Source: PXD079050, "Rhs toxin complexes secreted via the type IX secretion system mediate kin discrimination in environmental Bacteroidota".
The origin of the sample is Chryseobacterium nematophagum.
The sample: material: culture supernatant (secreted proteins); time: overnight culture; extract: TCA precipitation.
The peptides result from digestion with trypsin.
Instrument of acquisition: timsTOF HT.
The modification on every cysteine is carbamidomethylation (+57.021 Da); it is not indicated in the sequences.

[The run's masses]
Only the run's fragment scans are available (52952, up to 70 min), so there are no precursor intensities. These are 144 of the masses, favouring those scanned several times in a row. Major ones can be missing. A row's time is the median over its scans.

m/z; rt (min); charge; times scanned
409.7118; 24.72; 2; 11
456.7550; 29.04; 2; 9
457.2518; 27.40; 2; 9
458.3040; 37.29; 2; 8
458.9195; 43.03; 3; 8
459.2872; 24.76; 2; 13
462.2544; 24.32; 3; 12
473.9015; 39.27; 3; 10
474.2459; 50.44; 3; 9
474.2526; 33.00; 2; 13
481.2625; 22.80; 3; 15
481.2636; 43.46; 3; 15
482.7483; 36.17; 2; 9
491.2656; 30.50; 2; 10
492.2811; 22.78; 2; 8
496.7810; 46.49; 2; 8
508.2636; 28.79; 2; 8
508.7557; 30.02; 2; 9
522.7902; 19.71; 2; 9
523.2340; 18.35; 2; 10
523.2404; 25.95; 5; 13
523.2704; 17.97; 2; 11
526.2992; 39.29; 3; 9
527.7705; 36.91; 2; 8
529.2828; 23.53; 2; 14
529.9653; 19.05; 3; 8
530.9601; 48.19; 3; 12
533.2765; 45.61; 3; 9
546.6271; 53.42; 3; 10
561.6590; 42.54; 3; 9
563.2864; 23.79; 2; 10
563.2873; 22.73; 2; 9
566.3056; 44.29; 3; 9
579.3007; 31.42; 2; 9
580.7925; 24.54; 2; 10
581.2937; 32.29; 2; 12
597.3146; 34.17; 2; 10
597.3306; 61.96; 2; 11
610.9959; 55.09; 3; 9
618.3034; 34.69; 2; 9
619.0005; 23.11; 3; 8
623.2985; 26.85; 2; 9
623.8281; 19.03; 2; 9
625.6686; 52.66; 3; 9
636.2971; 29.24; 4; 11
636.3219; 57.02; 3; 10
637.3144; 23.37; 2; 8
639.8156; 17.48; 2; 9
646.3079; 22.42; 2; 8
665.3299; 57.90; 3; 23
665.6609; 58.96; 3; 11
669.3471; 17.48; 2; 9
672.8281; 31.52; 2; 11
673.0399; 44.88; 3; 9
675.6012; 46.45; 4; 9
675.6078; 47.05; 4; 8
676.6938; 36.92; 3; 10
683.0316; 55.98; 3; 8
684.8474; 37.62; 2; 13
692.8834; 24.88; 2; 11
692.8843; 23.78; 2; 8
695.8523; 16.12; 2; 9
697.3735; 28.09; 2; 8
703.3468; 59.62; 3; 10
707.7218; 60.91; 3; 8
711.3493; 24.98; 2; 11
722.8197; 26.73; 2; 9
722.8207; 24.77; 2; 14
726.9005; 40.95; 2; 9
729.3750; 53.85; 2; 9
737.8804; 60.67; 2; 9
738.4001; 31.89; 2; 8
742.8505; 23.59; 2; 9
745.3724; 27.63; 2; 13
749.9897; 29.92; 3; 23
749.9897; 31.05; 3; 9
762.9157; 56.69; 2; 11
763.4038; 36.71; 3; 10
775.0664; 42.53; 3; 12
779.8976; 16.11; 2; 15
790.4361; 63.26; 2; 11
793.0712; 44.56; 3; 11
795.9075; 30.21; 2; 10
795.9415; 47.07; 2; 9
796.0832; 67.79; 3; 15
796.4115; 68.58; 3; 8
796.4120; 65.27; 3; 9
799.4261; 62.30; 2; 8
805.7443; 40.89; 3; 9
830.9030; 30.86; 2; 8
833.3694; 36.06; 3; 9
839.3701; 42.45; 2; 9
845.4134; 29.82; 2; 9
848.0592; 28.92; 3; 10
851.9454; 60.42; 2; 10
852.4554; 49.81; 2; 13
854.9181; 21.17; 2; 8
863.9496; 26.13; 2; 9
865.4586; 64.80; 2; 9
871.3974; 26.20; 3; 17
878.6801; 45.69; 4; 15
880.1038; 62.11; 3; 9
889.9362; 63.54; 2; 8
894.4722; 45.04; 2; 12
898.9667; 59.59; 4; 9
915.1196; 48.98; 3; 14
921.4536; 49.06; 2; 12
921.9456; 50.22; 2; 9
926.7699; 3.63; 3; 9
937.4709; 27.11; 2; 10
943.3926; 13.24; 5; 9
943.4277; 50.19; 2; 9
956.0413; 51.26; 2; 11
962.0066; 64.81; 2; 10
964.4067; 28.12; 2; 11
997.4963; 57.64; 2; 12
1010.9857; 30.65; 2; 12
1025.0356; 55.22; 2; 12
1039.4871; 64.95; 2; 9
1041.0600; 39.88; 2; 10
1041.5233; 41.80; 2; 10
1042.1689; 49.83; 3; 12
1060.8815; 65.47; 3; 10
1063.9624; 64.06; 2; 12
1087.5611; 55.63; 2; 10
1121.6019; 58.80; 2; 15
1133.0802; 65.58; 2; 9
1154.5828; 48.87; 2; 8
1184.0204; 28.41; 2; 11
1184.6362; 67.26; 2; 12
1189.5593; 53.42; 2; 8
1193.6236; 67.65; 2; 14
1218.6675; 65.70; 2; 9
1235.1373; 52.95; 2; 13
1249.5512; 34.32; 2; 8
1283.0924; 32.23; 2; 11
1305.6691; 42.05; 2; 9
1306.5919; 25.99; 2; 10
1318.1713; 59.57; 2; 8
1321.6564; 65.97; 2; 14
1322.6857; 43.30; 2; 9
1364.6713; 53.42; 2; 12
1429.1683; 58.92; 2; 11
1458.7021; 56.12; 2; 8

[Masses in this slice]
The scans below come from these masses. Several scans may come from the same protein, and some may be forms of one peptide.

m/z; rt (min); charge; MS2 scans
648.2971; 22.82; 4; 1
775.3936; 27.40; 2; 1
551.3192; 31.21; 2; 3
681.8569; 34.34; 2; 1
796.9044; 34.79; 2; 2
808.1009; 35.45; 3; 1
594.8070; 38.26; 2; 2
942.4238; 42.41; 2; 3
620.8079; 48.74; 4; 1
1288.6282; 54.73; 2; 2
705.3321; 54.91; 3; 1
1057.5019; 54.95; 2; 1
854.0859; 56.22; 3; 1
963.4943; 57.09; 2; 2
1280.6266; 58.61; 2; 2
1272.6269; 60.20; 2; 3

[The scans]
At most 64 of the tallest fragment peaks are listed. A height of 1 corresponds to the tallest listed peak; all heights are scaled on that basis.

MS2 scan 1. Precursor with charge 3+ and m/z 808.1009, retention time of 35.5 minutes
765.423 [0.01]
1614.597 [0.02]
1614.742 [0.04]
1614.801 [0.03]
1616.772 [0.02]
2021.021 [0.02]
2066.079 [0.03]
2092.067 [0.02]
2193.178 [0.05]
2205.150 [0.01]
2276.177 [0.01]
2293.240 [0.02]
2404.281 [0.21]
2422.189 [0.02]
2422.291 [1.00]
Putative peptide: EVKEELGKNILTHEDVDAAIAK
Estimated probability: 0.90
Next best: n/a
Protein: Large ribosomal subunit protein bL21 (rplU, A0A3M7LDR0)
Fragment matches: b18 (2021.021), y19 (2066.079), b19 (2092.067), b20 (2205.150), b21 (2276.177), y21 (2293.240), parent (2422.291)

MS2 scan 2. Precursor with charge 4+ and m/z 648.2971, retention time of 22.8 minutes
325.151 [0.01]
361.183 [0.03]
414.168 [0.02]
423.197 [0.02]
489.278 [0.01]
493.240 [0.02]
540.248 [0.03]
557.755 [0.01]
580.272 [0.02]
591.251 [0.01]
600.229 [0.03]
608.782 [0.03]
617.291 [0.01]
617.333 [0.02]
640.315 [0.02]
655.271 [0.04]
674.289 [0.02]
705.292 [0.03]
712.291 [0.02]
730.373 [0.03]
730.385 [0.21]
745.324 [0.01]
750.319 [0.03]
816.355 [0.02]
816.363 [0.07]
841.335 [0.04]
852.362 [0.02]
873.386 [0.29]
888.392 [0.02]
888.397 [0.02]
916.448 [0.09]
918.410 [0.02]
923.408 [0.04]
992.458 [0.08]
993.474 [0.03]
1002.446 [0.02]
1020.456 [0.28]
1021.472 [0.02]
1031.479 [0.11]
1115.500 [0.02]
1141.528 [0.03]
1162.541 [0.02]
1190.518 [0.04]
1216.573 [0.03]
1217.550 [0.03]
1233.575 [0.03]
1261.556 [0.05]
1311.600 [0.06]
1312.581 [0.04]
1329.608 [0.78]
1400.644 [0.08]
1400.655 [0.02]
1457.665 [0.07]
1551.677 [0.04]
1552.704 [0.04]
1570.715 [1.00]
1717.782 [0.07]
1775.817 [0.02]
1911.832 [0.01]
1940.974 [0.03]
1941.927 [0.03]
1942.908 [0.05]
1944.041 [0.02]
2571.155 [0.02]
Putative peptide: not identified

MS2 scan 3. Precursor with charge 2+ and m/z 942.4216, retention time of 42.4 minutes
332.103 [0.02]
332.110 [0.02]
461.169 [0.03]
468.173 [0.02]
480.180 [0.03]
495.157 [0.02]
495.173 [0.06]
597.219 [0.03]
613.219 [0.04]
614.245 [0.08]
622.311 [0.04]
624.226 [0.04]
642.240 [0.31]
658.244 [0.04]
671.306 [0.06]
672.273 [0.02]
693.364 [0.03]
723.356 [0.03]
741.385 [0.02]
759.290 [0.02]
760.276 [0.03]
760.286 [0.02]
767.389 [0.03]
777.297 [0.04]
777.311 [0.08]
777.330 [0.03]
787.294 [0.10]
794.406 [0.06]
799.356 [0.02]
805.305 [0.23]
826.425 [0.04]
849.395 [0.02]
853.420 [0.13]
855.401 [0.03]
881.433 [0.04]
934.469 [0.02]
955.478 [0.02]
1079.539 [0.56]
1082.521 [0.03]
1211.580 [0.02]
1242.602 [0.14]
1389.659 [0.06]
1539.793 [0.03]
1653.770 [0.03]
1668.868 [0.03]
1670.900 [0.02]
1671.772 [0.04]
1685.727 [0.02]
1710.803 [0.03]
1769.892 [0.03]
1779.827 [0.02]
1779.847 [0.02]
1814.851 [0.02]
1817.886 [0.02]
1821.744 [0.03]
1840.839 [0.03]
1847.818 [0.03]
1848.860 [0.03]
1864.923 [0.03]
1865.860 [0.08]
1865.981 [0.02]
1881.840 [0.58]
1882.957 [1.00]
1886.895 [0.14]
Putative peptide: YSDEFYPTSTGDNFIK
Estimated probability: 0.90
Next best: n/a
Protein: Peptidase M14 (D1632_11785, A0A3M7L9T9)
Fragment matches: int. SDE (332.110), b4 (495.173), a5 (614.245), b5-H2O (624.226), b5 (642.240), y6 (693.364), a6 (777.311), b6-H2O (787.294), y7 (794.406), b6 (805.305), y8 (881.433), y10 (1079.539), y11 (1242.602), y12 (1389.659)

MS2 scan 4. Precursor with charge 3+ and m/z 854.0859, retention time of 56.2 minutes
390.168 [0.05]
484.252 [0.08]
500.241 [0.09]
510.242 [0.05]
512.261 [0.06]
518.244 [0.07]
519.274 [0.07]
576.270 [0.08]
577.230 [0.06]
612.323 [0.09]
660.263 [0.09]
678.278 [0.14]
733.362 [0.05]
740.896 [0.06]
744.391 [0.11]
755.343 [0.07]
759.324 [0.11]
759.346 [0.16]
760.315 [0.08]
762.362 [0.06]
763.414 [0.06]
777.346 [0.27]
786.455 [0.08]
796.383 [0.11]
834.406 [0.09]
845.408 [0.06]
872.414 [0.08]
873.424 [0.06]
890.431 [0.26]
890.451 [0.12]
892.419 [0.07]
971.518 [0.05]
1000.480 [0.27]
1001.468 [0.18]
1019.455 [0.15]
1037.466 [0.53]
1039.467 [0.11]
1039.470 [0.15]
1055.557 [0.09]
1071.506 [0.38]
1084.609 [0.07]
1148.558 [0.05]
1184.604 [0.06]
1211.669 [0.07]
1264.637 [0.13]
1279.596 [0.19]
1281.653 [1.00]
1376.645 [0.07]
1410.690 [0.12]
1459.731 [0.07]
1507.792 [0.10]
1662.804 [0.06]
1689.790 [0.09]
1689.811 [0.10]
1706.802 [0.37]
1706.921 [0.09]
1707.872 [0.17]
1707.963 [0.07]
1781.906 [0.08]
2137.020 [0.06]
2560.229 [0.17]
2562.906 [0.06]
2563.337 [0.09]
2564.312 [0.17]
Putative peptide: MQTTDTVLM[Oxidation]IEPIAFGYNAETAK
Estimated probability: 0.99
Next best: n/a
Protein: Amidinotransferase (D1632_04125, A0A3M7LEJ5)
Fragment matches: int. M[Oxidation]IE (390.168), y5 (519.274), b5 (577.230), b6-H2O (660.263), b6 (678.278), b7-NH3 (760.315), b7 (777.346), y7 (796.383), b8-H2O (872.414), b8-H2O isotope (873.424), b8 (890.431), y9 (1000.480), b9-H2O (1019.455), b9 (1037.466), y10 (1071.506), y11 (1184.604), y12-NH3 (1264.637), b11 (1279.596), y12 (1281.653), b12 (1376.645), y13 (1410.690), b15-H2O (1689.811), parent (2560.229)

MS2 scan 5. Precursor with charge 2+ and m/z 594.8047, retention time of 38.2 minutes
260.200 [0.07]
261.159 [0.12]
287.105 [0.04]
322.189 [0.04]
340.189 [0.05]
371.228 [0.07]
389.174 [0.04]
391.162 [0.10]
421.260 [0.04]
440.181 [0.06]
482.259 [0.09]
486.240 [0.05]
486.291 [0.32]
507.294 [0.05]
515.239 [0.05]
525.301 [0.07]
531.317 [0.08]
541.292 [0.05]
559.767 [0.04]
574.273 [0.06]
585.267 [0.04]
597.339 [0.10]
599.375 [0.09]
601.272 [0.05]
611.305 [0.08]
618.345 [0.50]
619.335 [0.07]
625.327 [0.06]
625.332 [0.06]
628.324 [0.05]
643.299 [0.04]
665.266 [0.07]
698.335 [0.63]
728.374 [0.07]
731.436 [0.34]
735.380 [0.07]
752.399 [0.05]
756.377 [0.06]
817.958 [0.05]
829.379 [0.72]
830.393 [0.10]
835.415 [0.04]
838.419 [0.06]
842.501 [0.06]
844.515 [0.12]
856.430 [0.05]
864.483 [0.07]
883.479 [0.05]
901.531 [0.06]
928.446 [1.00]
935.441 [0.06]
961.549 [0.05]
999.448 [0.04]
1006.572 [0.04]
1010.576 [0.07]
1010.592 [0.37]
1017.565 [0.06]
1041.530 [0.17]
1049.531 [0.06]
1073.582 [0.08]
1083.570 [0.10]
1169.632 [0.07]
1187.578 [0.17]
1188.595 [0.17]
Putative peptide: FLVMSETAYK
Estimated probability: 0.99
Next best: n/a
Protein: Amidinotransferase (D1632_04125, A0A3M7LEJ5)
Fragment matches: b2 (261.159), y4 (482.259), y5 (611.305), y6 (698.335), y7 (829.379), y8 (928.446), y9 (1041.530), parent (1188.595)

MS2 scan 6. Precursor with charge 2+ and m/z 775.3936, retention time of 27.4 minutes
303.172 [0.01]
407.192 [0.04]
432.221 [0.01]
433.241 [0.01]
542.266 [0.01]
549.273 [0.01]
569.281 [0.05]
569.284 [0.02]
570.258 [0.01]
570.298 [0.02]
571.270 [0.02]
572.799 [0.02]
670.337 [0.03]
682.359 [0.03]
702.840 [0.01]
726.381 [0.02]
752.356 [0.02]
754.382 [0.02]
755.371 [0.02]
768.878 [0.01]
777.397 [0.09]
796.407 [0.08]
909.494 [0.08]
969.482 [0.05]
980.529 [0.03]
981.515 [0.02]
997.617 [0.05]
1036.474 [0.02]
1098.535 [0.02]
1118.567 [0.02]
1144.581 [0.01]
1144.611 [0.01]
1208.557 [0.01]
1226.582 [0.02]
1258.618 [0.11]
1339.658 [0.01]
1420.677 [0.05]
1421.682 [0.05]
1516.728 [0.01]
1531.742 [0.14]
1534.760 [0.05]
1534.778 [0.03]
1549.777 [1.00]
Putative peptide: KYDYALNLHEQR
Estimated probability: 0.99
Next best: n/a
Protein: Peptidase M14 (D1632_11785, A0A3M7L9T9)
Fragment matches: b3 (407.192), y3 (432.221), a4 (542.266), y4 (569.281), b4 (570.258), y5 (682.359), y11-NH3++ (702.840), a6 (726.381), b6 (754.382), y6 (796.407), y7 (909.494), y8 (980.529), b8 (981.515), b9 (1118.567), y10 (1258.618), y11 (1421.682), parent (1549.777)

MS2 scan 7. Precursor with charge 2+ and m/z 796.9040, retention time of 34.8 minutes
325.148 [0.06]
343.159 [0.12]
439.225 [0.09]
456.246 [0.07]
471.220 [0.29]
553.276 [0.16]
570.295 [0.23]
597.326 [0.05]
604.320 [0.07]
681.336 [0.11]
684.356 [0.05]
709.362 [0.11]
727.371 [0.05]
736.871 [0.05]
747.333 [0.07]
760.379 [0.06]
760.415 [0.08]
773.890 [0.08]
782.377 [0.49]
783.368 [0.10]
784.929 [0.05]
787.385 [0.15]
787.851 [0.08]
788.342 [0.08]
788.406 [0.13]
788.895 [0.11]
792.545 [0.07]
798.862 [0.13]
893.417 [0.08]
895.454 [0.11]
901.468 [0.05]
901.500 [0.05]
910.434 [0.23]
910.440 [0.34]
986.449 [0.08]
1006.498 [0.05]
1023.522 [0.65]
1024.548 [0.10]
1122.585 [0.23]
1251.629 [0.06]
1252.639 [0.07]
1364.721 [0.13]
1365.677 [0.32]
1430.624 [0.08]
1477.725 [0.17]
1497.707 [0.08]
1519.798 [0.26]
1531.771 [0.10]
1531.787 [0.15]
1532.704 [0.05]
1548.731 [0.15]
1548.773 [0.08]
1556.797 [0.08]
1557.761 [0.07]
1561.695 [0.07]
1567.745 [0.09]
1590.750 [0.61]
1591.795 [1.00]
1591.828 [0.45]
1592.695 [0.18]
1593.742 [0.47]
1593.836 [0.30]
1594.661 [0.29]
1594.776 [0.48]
Putative peptide: NINEVLQTQNYTR
Estimated probability: 0.99
Next best: n/a
Protein: Peptidyl-tRNA hydrolase (pth, A0A3M7LHF1)
Fragment matches: b3-NH3 (325.148), int. NEV (343.159), y3 (439.225), int. INEV (456.246), b4 (471.220), y4 (553.276), b5 (570.295), y5 (681.336), y6 (782.377), parent-NH3++ (788.406), y7-NH3 (893.417), b8-NH3 (895.454), y7 (910.440), y8-NH3 (1006.498), y8 (1023.522), y9 (1122.585), y10 (1251.629), y10 isotope (1252.639), y11 (1365.677)

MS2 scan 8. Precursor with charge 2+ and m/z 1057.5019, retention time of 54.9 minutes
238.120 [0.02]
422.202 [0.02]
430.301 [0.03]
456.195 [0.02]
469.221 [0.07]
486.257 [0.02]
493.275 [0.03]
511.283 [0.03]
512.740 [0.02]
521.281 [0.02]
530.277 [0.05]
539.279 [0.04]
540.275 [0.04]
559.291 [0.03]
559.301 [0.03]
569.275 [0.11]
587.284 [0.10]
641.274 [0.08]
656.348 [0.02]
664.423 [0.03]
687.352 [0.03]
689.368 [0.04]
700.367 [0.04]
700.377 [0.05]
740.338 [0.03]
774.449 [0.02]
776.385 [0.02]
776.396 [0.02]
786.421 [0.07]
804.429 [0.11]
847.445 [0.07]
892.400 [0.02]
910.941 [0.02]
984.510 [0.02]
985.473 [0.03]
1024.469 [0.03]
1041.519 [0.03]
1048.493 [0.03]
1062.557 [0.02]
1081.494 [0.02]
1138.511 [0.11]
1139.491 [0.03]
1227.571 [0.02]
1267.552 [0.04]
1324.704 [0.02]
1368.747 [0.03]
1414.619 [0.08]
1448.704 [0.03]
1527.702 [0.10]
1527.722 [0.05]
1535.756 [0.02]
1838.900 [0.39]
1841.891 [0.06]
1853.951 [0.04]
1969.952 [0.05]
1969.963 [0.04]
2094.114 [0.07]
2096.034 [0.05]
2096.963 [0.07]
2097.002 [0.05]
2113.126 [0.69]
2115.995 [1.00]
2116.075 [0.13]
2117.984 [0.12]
Putative peptide: SGMPTILFEGGHFVGDYMR
Estimated probability: 0.99
Next best: n/a
Protein: Peptidase M14 (D1632_11785, A0A3M7L9T9)
Fragment matches: b5-H2O (456.195), y3 (469.221), a6 (559.291), b6-H2O (569.275), b6 (587.284), y5 (641.274), b7 (700.367), y6 (740.338), b8 (847.445), y16-H2O++ (910.941), y17++ (985.473), y8 (1024.469), parent-H2O++ (1048.493), y9 (1081.494), y10 (1138.511), b12 (1227.571), y11 (1267.552), y12 (1414.619), y13 (1527.702), y16 (1838.900), y17 (1969.952)

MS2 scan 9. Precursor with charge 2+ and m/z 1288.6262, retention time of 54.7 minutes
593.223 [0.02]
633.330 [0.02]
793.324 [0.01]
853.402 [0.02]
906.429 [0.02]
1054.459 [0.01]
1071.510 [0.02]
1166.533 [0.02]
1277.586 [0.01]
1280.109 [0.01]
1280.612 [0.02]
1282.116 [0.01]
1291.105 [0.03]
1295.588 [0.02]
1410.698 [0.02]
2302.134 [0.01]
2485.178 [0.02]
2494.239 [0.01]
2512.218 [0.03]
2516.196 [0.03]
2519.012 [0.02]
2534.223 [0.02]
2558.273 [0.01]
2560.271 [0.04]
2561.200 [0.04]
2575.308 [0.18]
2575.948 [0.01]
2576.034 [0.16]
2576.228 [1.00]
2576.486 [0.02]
Compared with scan 4, the neutral mass is about 16.00 Da heavier. The peaks in common include that scan's y10 and y13. Moved by the same mass: scan 4's b5 to 593.223, b8 to 906.429, b11 to 1295.588.
Putative peptide: M[Oxidation]QTTDTVLM[Oxidation]IEPIAFGYNAETAK
Estimated probability: 0.90
Next best: n/a
Protein: Amidinotransferase (D1632_04125, A0A3M7LEJ5)
Fragment matches: b5 (593.223), y6 (633.330), b7 (793.324), y8 (853.402), b8 (906.429), y10 (1071.510), b10 (1166.533), b11-H2O (1277.586), parent-NH3++ (1280.109), parent-NH3++ isotope (1280.612), b11 (1295.588), y13 (1410.698), parent (2576.228)

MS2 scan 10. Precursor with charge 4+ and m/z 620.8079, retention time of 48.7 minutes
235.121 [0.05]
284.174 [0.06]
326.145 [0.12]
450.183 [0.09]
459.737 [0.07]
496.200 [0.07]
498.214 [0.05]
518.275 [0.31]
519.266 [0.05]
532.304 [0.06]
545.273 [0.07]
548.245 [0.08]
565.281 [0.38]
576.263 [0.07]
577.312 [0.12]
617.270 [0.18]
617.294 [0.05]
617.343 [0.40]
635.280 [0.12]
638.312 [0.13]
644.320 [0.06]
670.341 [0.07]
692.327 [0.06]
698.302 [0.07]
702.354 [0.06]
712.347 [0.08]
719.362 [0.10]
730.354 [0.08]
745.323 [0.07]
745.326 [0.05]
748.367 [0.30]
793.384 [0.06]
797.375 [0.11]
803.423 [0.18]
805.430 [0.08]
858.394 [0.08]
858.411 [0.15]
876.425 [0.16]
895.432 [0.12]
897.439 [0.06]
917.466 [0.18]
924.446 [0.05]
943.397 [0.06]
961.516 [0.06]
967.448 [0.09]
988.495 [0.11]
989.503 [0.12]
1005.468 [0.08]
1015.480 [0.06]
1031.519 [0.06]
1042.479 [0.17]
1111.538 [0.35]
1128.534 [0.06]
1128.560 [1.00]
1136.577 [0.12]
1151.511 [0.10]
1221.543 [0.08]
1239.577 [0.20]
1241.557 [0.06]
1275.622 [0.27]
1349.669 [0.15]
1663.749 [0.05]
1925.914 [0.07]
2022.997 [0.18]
Putative peptide: DTLQPHTPDSIFPNNWVSFHK
Estimated probability: 0.99
Next best: n/a
Protein: Amidinotransferase (D1632_04125, A0A3M7LEJ5)
Fragment matches: int. PH (235.121), y2 (284.174), int. PNN (326.145), y4 (518.275), int. PHTPD (548.245), y5 (617.343), int. PHTPDS (635.280), y10++ (638.312), b6 (692.327), b7 (793.384), y6 (803.423), y7 (917.466), b9 (1005.468), y8 (1031.519), y9-NH3 (1111.538), y9 (1128.560), y10 (1275.622), y16 (1925.914), y17 (2022.997)

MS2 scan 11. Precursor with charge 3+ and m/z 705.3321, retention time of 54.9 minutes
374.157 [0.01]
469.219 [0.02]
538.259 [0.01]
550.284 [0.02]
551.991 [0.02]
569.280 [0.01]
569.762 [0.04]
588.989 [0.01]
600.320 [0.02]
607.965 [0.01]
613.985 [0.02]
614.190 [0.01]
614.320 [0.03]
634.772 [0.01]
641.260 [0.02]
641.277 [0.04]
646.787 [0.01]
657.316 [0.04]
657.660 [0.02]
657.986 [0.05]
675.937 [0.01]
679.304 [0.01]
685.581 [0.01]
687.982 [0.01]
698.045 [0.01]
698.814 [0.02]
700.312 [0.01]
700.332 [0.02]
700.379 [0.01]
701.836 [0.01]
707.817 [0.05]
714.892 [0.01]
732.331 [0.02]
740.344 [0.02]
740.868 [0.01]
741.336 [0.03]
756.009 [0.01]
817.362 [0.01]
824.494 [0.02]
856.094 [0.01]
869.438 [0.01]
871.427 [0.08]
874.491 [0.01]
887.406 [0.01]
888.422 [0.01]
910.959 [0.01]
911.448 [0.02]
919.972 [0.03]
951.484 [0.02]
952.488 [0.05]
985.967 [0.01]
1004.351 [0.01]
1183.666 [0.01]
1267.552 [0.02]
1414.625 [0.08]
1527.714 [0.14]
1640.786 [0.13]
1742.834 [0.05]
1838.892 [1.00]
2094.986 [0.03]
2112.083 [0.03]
Same neutral mass as scan 8, in a different charge state and at about the same time. Shared peaks include scan 8's b7, y3, y5, y6, y11, y12, y13 and y16.
Putative peptide: SGMPTILFEGGHFVGDYMR
Estimated probability: 0.99
Next best: n/a
Protein: Peptidase M14 (D1632_11785, A0A3M7L9T9)
Fragment matches: y3 (469.219), b6-H2O (569.280), y10++ (569.762), y5 (641.277), y17+++ (657.316), y12-H2O++ (698.814), b7 (700.379), y12++ (707.817), y6 (740.344), y15++ (871.427), y7 (887.406), y16-H2O++ (910.959), y16-NH3++ (911.448), y11 (1267.552), y12 (1414.625), y13 (1527.714), y14 (1640.786), y16 (1838.892)

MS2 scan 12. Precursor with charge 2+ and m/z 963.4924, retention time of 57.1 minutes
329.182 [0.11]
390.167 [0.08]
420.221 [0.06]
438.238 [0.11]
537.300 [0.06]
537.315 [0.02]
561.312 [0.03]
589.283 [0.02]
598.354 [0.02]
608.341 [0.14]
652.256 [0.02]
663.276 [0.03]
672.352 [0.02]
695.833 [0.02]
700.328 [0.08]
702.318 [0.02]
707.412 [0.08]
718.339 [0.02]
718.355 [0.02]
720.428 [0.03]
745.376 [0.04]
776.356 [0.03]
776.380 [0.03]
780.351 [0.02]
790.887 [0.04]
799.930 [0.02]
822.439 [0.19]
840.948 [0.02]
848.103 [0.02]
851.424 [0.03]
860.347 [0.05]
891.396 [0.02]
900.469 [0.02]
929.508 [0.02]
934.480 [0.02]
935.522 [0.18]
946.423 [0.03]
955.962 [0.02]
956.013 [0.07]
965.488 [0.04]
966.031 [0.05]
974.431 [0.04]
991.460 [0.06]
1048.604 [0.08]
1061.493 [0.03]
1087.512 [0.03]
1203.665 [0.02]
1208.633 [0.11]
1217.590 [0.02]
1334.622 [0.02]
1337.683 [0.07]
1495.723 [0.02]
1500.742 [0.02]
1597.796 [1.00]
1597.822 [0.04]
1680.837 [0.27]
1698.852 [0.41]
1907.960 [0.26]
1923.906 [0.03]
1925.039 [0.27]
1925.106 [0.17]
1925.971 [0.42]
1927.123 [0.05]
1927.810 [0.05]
Putative peptide: LNTPYECILDVAVQYK
Estimated probability: 0.99
Next best: n/a
Protein: Peptidase M14 (D1632_11785, A0A3M7L9T9)
Fragment matches: b3 (329.182), int. PYE (390.167), y3 (438.238), y4 (537.300), y5 (608.341), b6-H2O (700.328), y6 (707.412), b6 (718.339), y13-NH3++ (790.887), y7 (822.439), y8 (935.522), b8-NH3 (974.431), b8 (991.460), y9 (1048.604), b9-NH3 (1087.512), y10 (1208.633), y11 (1337.683), y12 (1500.742), y13 (1597.796), y14-H2O (1680.837), y14 (1698.852), parent (1925.971)

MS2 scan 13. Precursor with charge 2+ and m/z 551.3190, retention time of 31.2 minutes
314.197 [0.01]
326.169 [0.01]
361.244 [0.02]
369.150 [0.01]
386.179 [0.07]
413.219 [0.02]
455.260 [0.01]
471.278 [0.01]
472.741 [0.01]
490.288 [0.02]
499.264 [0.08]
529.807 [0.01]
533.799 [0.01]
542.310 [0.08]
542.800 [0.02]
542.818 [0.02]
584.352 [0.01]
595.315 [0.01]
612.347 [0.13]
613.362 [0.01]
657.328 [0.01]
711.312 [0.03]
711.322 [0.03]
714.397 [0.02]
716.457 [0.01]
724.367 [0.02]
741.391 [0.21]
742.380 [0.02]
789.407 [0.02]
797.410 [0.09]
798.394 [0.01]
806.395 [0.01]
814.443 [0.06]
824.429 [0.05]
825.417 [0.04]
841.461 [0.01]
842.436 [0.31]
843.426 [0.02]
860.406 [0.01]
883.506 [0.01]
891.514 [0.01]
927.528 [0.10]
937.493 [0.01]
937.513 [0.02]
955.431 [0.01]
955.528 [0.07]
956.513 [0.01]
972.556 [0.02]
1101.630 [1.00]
Putative peptide: RNDILETIK
Estimated probability: 0.99
Next best: n/a
Protein: Amidinotransferase (D1632_04125, A0A3M7LEJ5)
Fragment matches: y3 (361.244), b3-NH3 (369.150), b3 (386.179), y4 (490.288), b4 (499.264), parent-H2O++ (542.310), parent-NH3++ (542.800), a5 (584.352), b5-NH3 (595.315), b5 (612.347), y6 (716.457), b6-NH3 (724.367), b6 (741.391), a7 (814.443), b7-H2O (824.429), b7-NH3 (825.417), b7 (842.436), a8 (927.528), b8-H2O (937.513), b8 (955.528), parent (1101.630)

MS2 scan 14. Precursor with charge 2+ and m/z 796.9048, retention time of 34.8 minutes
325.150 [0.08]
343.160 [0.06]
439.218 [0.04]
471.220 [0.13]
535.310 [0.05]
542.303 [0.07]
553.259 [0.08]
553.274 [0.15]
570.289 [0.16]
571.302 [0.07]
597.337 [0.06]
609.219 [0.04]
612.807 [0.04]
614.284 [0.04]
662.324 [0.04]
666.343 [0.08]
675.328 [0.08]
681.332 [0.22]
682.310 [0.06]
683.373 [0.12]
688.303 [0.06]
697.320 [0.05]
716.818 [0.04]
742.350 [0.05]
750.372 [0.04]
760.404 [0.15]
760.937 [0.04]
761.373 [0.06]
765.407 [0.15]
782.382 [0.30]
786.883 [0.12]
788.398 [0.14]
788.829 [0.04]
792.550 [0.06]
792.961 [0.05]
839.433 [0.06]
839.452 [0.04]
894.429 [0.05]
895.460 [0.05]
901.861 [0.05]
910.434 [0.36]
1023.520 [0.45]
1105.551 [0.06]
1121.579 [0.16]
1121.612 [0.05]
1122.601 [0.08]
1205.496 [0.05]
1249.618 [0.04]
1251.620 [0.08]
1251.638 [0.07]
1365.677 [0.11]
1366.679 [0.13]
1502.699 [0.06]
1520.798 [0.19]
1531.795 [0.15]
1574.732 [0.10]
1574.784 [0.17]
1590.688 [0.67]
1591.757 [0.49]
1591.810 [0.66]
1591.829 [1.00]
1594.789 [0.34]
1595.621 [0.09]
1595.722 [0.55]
Same precursor as scan 7 and at about the same time. Shared peaks include scan 7's y4, y5, y6, y7, y8, y9, y10 and y11.
Putative peptide: NINEVLQTQNYTR
Estimated probability: 0.99
Next best: n/a
Protein: Peptidyl-tRNA hydrolase (pth, A0A3M7LHF1)
Fragment matches: b3-NH3 (325.150), int. NEV (343.160), b4 (471.220), b5-NH3 (553.259), y4 (553.274), b5 (570.289), b6-NH3 (666.343), y5 (681.332), b6 (683.373), y6 (782.382), parent-NH3++ (788.398), b8-NH3 (895.460), y7 (910.434), y8 (1023.520), y9 (1122.601), y10 (1251.638), y11 (1365.677), y11 isotope (1366.679)

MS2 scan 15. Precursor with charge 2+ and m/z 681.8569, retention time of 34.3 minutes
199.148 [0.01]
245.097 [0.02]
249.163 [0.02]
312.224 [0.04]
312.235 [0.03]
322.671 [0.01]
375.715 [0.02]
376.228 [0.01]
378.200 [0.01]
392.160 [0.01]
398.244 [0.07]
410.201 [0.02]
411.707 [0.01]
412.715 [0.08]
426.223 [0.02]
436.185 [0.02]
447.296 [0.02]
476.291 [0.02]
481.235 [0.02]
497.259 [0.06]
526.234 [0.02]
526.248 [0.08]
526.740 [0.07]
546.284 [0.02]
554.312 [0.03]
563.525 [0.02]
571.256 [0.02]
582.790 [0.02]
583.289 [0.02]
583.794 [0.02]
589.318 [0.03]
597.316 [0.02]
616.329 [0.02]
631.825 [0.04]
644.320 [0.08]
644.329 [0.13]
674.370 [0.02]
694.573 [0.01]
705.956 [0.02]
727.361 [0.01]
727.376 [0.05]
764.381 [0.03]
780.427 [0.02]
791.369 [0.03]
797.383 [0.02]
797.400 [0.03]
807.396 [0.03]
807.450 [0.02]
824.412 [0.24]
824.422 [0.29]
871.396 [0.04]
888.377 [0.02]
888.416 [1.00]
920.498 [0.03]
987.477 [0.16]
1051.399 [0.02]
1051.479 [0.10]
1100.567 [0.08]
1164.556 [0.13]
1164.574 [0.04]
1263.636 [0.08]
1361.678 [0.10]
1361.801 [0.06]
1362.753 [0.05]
Putative peptide: VVLYPM[Oxidation]FAHNR
Estimated probability: 0.99
Next best: n/a
Protein: Amidinotransferase (D1632_04125, A0A3M7LEJ5)
Fragment matches: b2 (199.148), int. PM[Oxidation] (245.097), b3 (312.224), y5++ (322.671), int. VLY (376.228), y3 (426.223), y4 (497.259), y8++ (526.248), y9++ (582.790), y9++ isotope (583.289), y9++ 2nd isotope (583.794), y5 (644.329), y6 (791.369), y7-CH4SO (824.422), y7-NH3 (871.396), y7 (888.416), y8 (1051.479), y9-CH4SO (1100.567), y9 (1164.556), y10 (1263.636)

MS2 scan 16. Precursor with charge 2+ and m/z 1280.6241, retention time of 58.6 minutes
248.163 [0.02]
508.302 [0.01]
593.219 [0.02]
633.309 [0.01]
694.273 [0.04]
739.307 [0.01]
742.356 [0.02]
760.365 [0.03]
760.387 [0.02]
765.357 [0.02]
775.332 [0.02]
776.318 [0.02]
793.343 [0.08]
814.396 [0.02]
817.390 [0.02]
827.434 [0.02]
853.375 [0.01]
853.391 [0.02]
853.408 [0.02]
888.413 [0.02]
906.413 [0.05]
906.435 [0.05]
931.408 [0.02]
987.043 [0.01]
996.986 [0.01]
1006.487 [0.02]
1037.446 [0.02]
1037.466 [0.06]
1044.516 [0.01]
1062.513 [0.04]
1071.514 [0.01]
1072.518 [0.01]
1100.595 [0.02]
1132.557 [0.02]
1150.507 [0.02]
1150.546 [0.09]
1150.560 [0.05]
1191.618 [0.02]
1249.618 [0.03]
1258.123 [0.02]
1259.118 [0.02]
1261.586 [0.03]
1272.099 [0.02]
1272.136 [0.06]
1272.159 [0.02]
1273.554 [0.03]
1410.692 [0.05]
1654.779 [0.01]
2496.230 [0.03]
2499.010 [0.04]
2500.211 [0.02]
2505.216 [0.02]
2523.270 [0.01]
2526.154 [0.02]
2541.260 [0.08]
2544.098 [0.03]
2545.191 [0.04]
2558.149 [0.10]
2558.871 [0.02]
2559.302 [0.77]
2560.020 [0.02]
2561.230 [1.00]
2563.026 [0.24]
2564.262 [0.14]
The same neutral mass as scan 4, at another charge, but 2 min later. A modification may sit on another residue here, which would move the fragments between the two sites. Shared peaks include that scan's b9, y10 and y13.
Putative peptide: M[Oxidation]QTTDTVLMIEPIAFGYNAETAK
Estimated probability: 0.90
Next best: n/a
Protein: Amidinotransferase (D1632_04125, A0A3M7LEJ5)
Fragment matches: b5 (593.219), b6 (694.273), b7-H2O (775.332), b7-NH3 (776.318), b7 (793.343), y8 (853.408), b8-H2O (888.413), b8 (906.413), b9 (1037.466), y10 (1071.514), y10 isotope (1072.518), b10-H2O (1132.557), b10 (1150.546), b11-H2O (1261.586), parent-NH3++ (1272.099), y13 (1410.692)

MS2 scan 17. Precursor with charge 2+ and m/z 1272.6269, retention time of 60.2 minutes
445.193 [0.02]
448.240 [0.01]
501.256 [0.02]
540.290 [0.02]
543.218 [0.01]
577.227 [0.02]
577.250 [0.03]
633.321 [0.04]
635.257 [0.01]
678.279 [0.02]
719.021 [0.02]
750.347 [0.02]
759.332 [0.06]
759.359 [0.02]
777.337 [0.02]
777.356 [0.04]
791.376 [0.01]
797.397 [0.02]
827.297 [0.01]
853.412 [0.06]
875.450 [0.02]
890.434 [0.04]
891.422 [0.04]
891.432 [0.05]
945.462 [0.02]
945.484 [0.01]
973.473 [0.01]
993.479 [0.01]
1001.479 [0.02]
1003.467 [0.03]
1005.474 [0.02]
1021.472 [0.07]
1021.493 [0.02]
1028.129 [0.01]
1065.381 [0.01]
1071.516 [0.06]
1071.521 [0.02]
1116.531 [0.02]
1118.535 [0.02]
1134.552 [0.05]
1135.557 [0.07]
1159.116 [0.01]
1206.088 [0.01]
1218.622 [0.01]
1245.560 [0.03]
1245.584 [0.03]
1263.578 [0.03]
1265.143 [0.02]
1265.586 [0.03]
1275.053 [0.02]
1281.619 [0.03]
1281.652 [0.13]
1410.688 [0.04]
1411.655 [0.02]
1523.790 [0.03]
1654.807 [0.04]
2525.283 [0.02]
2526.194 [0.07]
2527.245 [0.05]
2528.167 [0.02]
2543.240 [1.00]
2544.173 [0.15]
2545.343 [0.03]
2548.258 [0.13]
Relative to scan 16, this peptide measures about 15.99 Da lighter. Recurring here: that scan's y8, y10 and y13. Shifted by that mass: that scan's b5 to 577.227, b6 to 678.279, b7 to 777.337, b8 to 890.434, b9 to 1021.472.
Putative peptide: MQTTDTVLMIEPIAFGYNAETAK
Estimated probability: 0.99
Next best: n/a
Protein: Amidinotransferase (D1632_04125, A0A3M7LEJ5)
Fragment matches: y4 (448.240), b5 (577.227), y6 (633.321), b6 (678.279), b7-H2O (759.332), b7 (777.337), y8 (853.412), y16-H2O++ (875.450), b8 (890.434), a9 (993.479), b9-H2O (1003.467), b9 (1021.472), y10 (1071.516), b10-H2O (1116.531), b10 (1134.552), b10 isotope (1135.557), b11-H2O (1245.584), b11 (1263.578), y12 (1281.652), y13 (1410.688), y14 (1523.790), y15 (1654.807)

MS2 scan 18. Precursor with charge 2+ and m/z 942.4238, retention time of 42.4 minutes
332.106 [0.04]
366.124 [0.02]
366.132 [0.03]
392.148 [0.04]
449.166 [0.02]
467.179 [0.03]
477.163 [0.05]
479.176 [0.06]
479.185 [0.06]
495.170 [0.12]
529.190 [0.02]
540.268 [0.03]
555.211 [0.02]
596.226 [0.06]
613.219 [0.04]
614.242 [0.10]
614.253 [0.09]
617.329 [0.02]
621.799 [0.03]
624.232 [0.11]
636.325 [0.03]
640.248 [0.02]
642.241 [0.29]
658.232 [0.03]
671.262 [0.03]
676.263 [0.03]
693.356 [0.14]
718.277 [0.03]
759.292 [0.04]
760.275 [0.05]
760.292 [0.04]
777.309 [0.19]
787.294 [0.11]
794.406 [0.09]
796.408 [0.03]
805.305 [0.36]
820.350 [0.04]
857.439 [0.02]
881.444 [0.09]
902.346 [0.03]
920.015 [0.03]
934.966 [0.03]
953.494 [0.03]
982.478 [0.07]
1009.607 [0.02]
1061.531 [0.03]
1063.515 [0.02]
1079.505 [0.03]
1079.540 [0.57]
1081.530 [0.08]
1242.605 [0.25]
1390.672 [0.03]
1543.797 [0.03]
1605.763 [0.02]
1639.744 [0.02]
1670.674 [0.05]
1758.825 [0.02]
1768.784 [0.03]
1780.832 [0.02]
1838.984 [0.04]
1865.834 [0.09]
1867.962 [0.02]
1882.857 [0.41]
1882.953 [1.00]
The same precursor as scan 3 and at about the same time. Shared peaks include scan 3's b4, b5, b6, y6, y7, y8, y10 and y11.
Putative peptide: YSDEFYPTSTGDNFIK
Estimated probability: 0.99
Next best: n/a
Protein: Peptidase M14 (D1632_11785, A0A3M7L9T9)
Fragment matches: int. SDE (332.106), b3 (366.132), int. DEF (392.148), a4 (467.179), b4-H2O (477.163), int. SDEF (479.176), b4 (495.170), y10++ (540.268), int. DEFY (555.211), a5 (614.242), y11++ (621.799), b5-H2O (624.232), y5 (636.325), b5 (642.241), y6 (693.356), a6 (777.309), b6-H2O (787.294), y7 (794.406), b6 (805.305), y8 (881.444), b7 (902.346), y9 (982.478), y10-H2O (1061.531), y10 (1079.540), y11 (1242.605)

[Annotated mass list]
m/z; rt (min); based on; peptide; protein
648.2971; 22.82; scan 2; unknown; -
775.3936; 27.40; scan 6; KYDYALNLHEQR; Peptidase M14 (A0A3M7L9T9)
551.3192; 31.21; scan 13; RNDILETIK; Amidinotransferase (A0A3M7LEJ5)
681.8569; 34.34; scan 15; VVLYPM[Oxidation]FAHNR; Amidinotransferase (A0A3M7LEJ5)
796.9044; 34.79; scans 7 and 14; NINEVLQTQNYTR; pth
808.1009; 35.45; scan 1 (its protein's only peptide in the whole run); EVKEELGKNILTHEDVDAAIAK; rplU (rests on one peptide)
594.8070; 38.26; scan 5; FLVMSETAYK; Amidinotransferase (A0A3M7LEJ5)
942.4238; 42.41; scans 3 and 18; YSDEFYPTSTGDNFIK; Peptidase M14 (A0A3M7L9T9)
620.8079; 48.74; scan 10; DTLQPHTPDSIFPNNWVSFHK; Amidinotransferase (A0A3M7LEJ5)
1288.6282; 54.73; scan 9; M[Oxidation]QTTDTVLM[Oxidation]IEPIAFGYNAETAK; Amidinotransferase (A0A3M7LEJ5)
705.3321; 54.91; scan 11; SGMPTILFEGGHFVGDYMR; Peptidase M14 (A0A3M7L9T9)
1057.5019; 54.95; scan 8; SGMPTILFEGGHFVGDYMR; Peptidase M14 (A0A3M7L9T9)
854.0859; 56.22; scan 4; MQTTDTVLM[Oxidation]IEPIAFGYNAETAK; Amidinotransferase (A0A3M7LEJ5)
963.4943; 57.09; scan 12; LNTPYECILDVAVQYK; Peptidase M14 (A0A3M7L9T9)
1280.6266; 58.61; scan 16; M[Oxidation]QTTDTVLMIEPIAFGYNAETAK; Amidinotransferase (A0A3M7LEJ5)
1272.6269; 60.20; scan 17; MQTTDTVLMIEPIAFGYNAETAK; Amidinotransferase (A0A3M7LEJ5)

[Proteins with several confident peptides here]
- Scans 3, 6, 8, 11, 12 and 18: 4 peptides of Peptidase M14 (D1632_11785, A0A3M7L9T9). These scans cover residues 146-157, 212-246 and 297-312 of its 368 residues.
- Scans 4, 5, 9, 10, 13, 15, 16 and 17: 5 peptides of Amidinotransferase (D1632_04125, A0A3M7LEJ5). These scans cover residues 1-23, 63-83, 87-97, 102-110 and 254-263 of its 307 residues.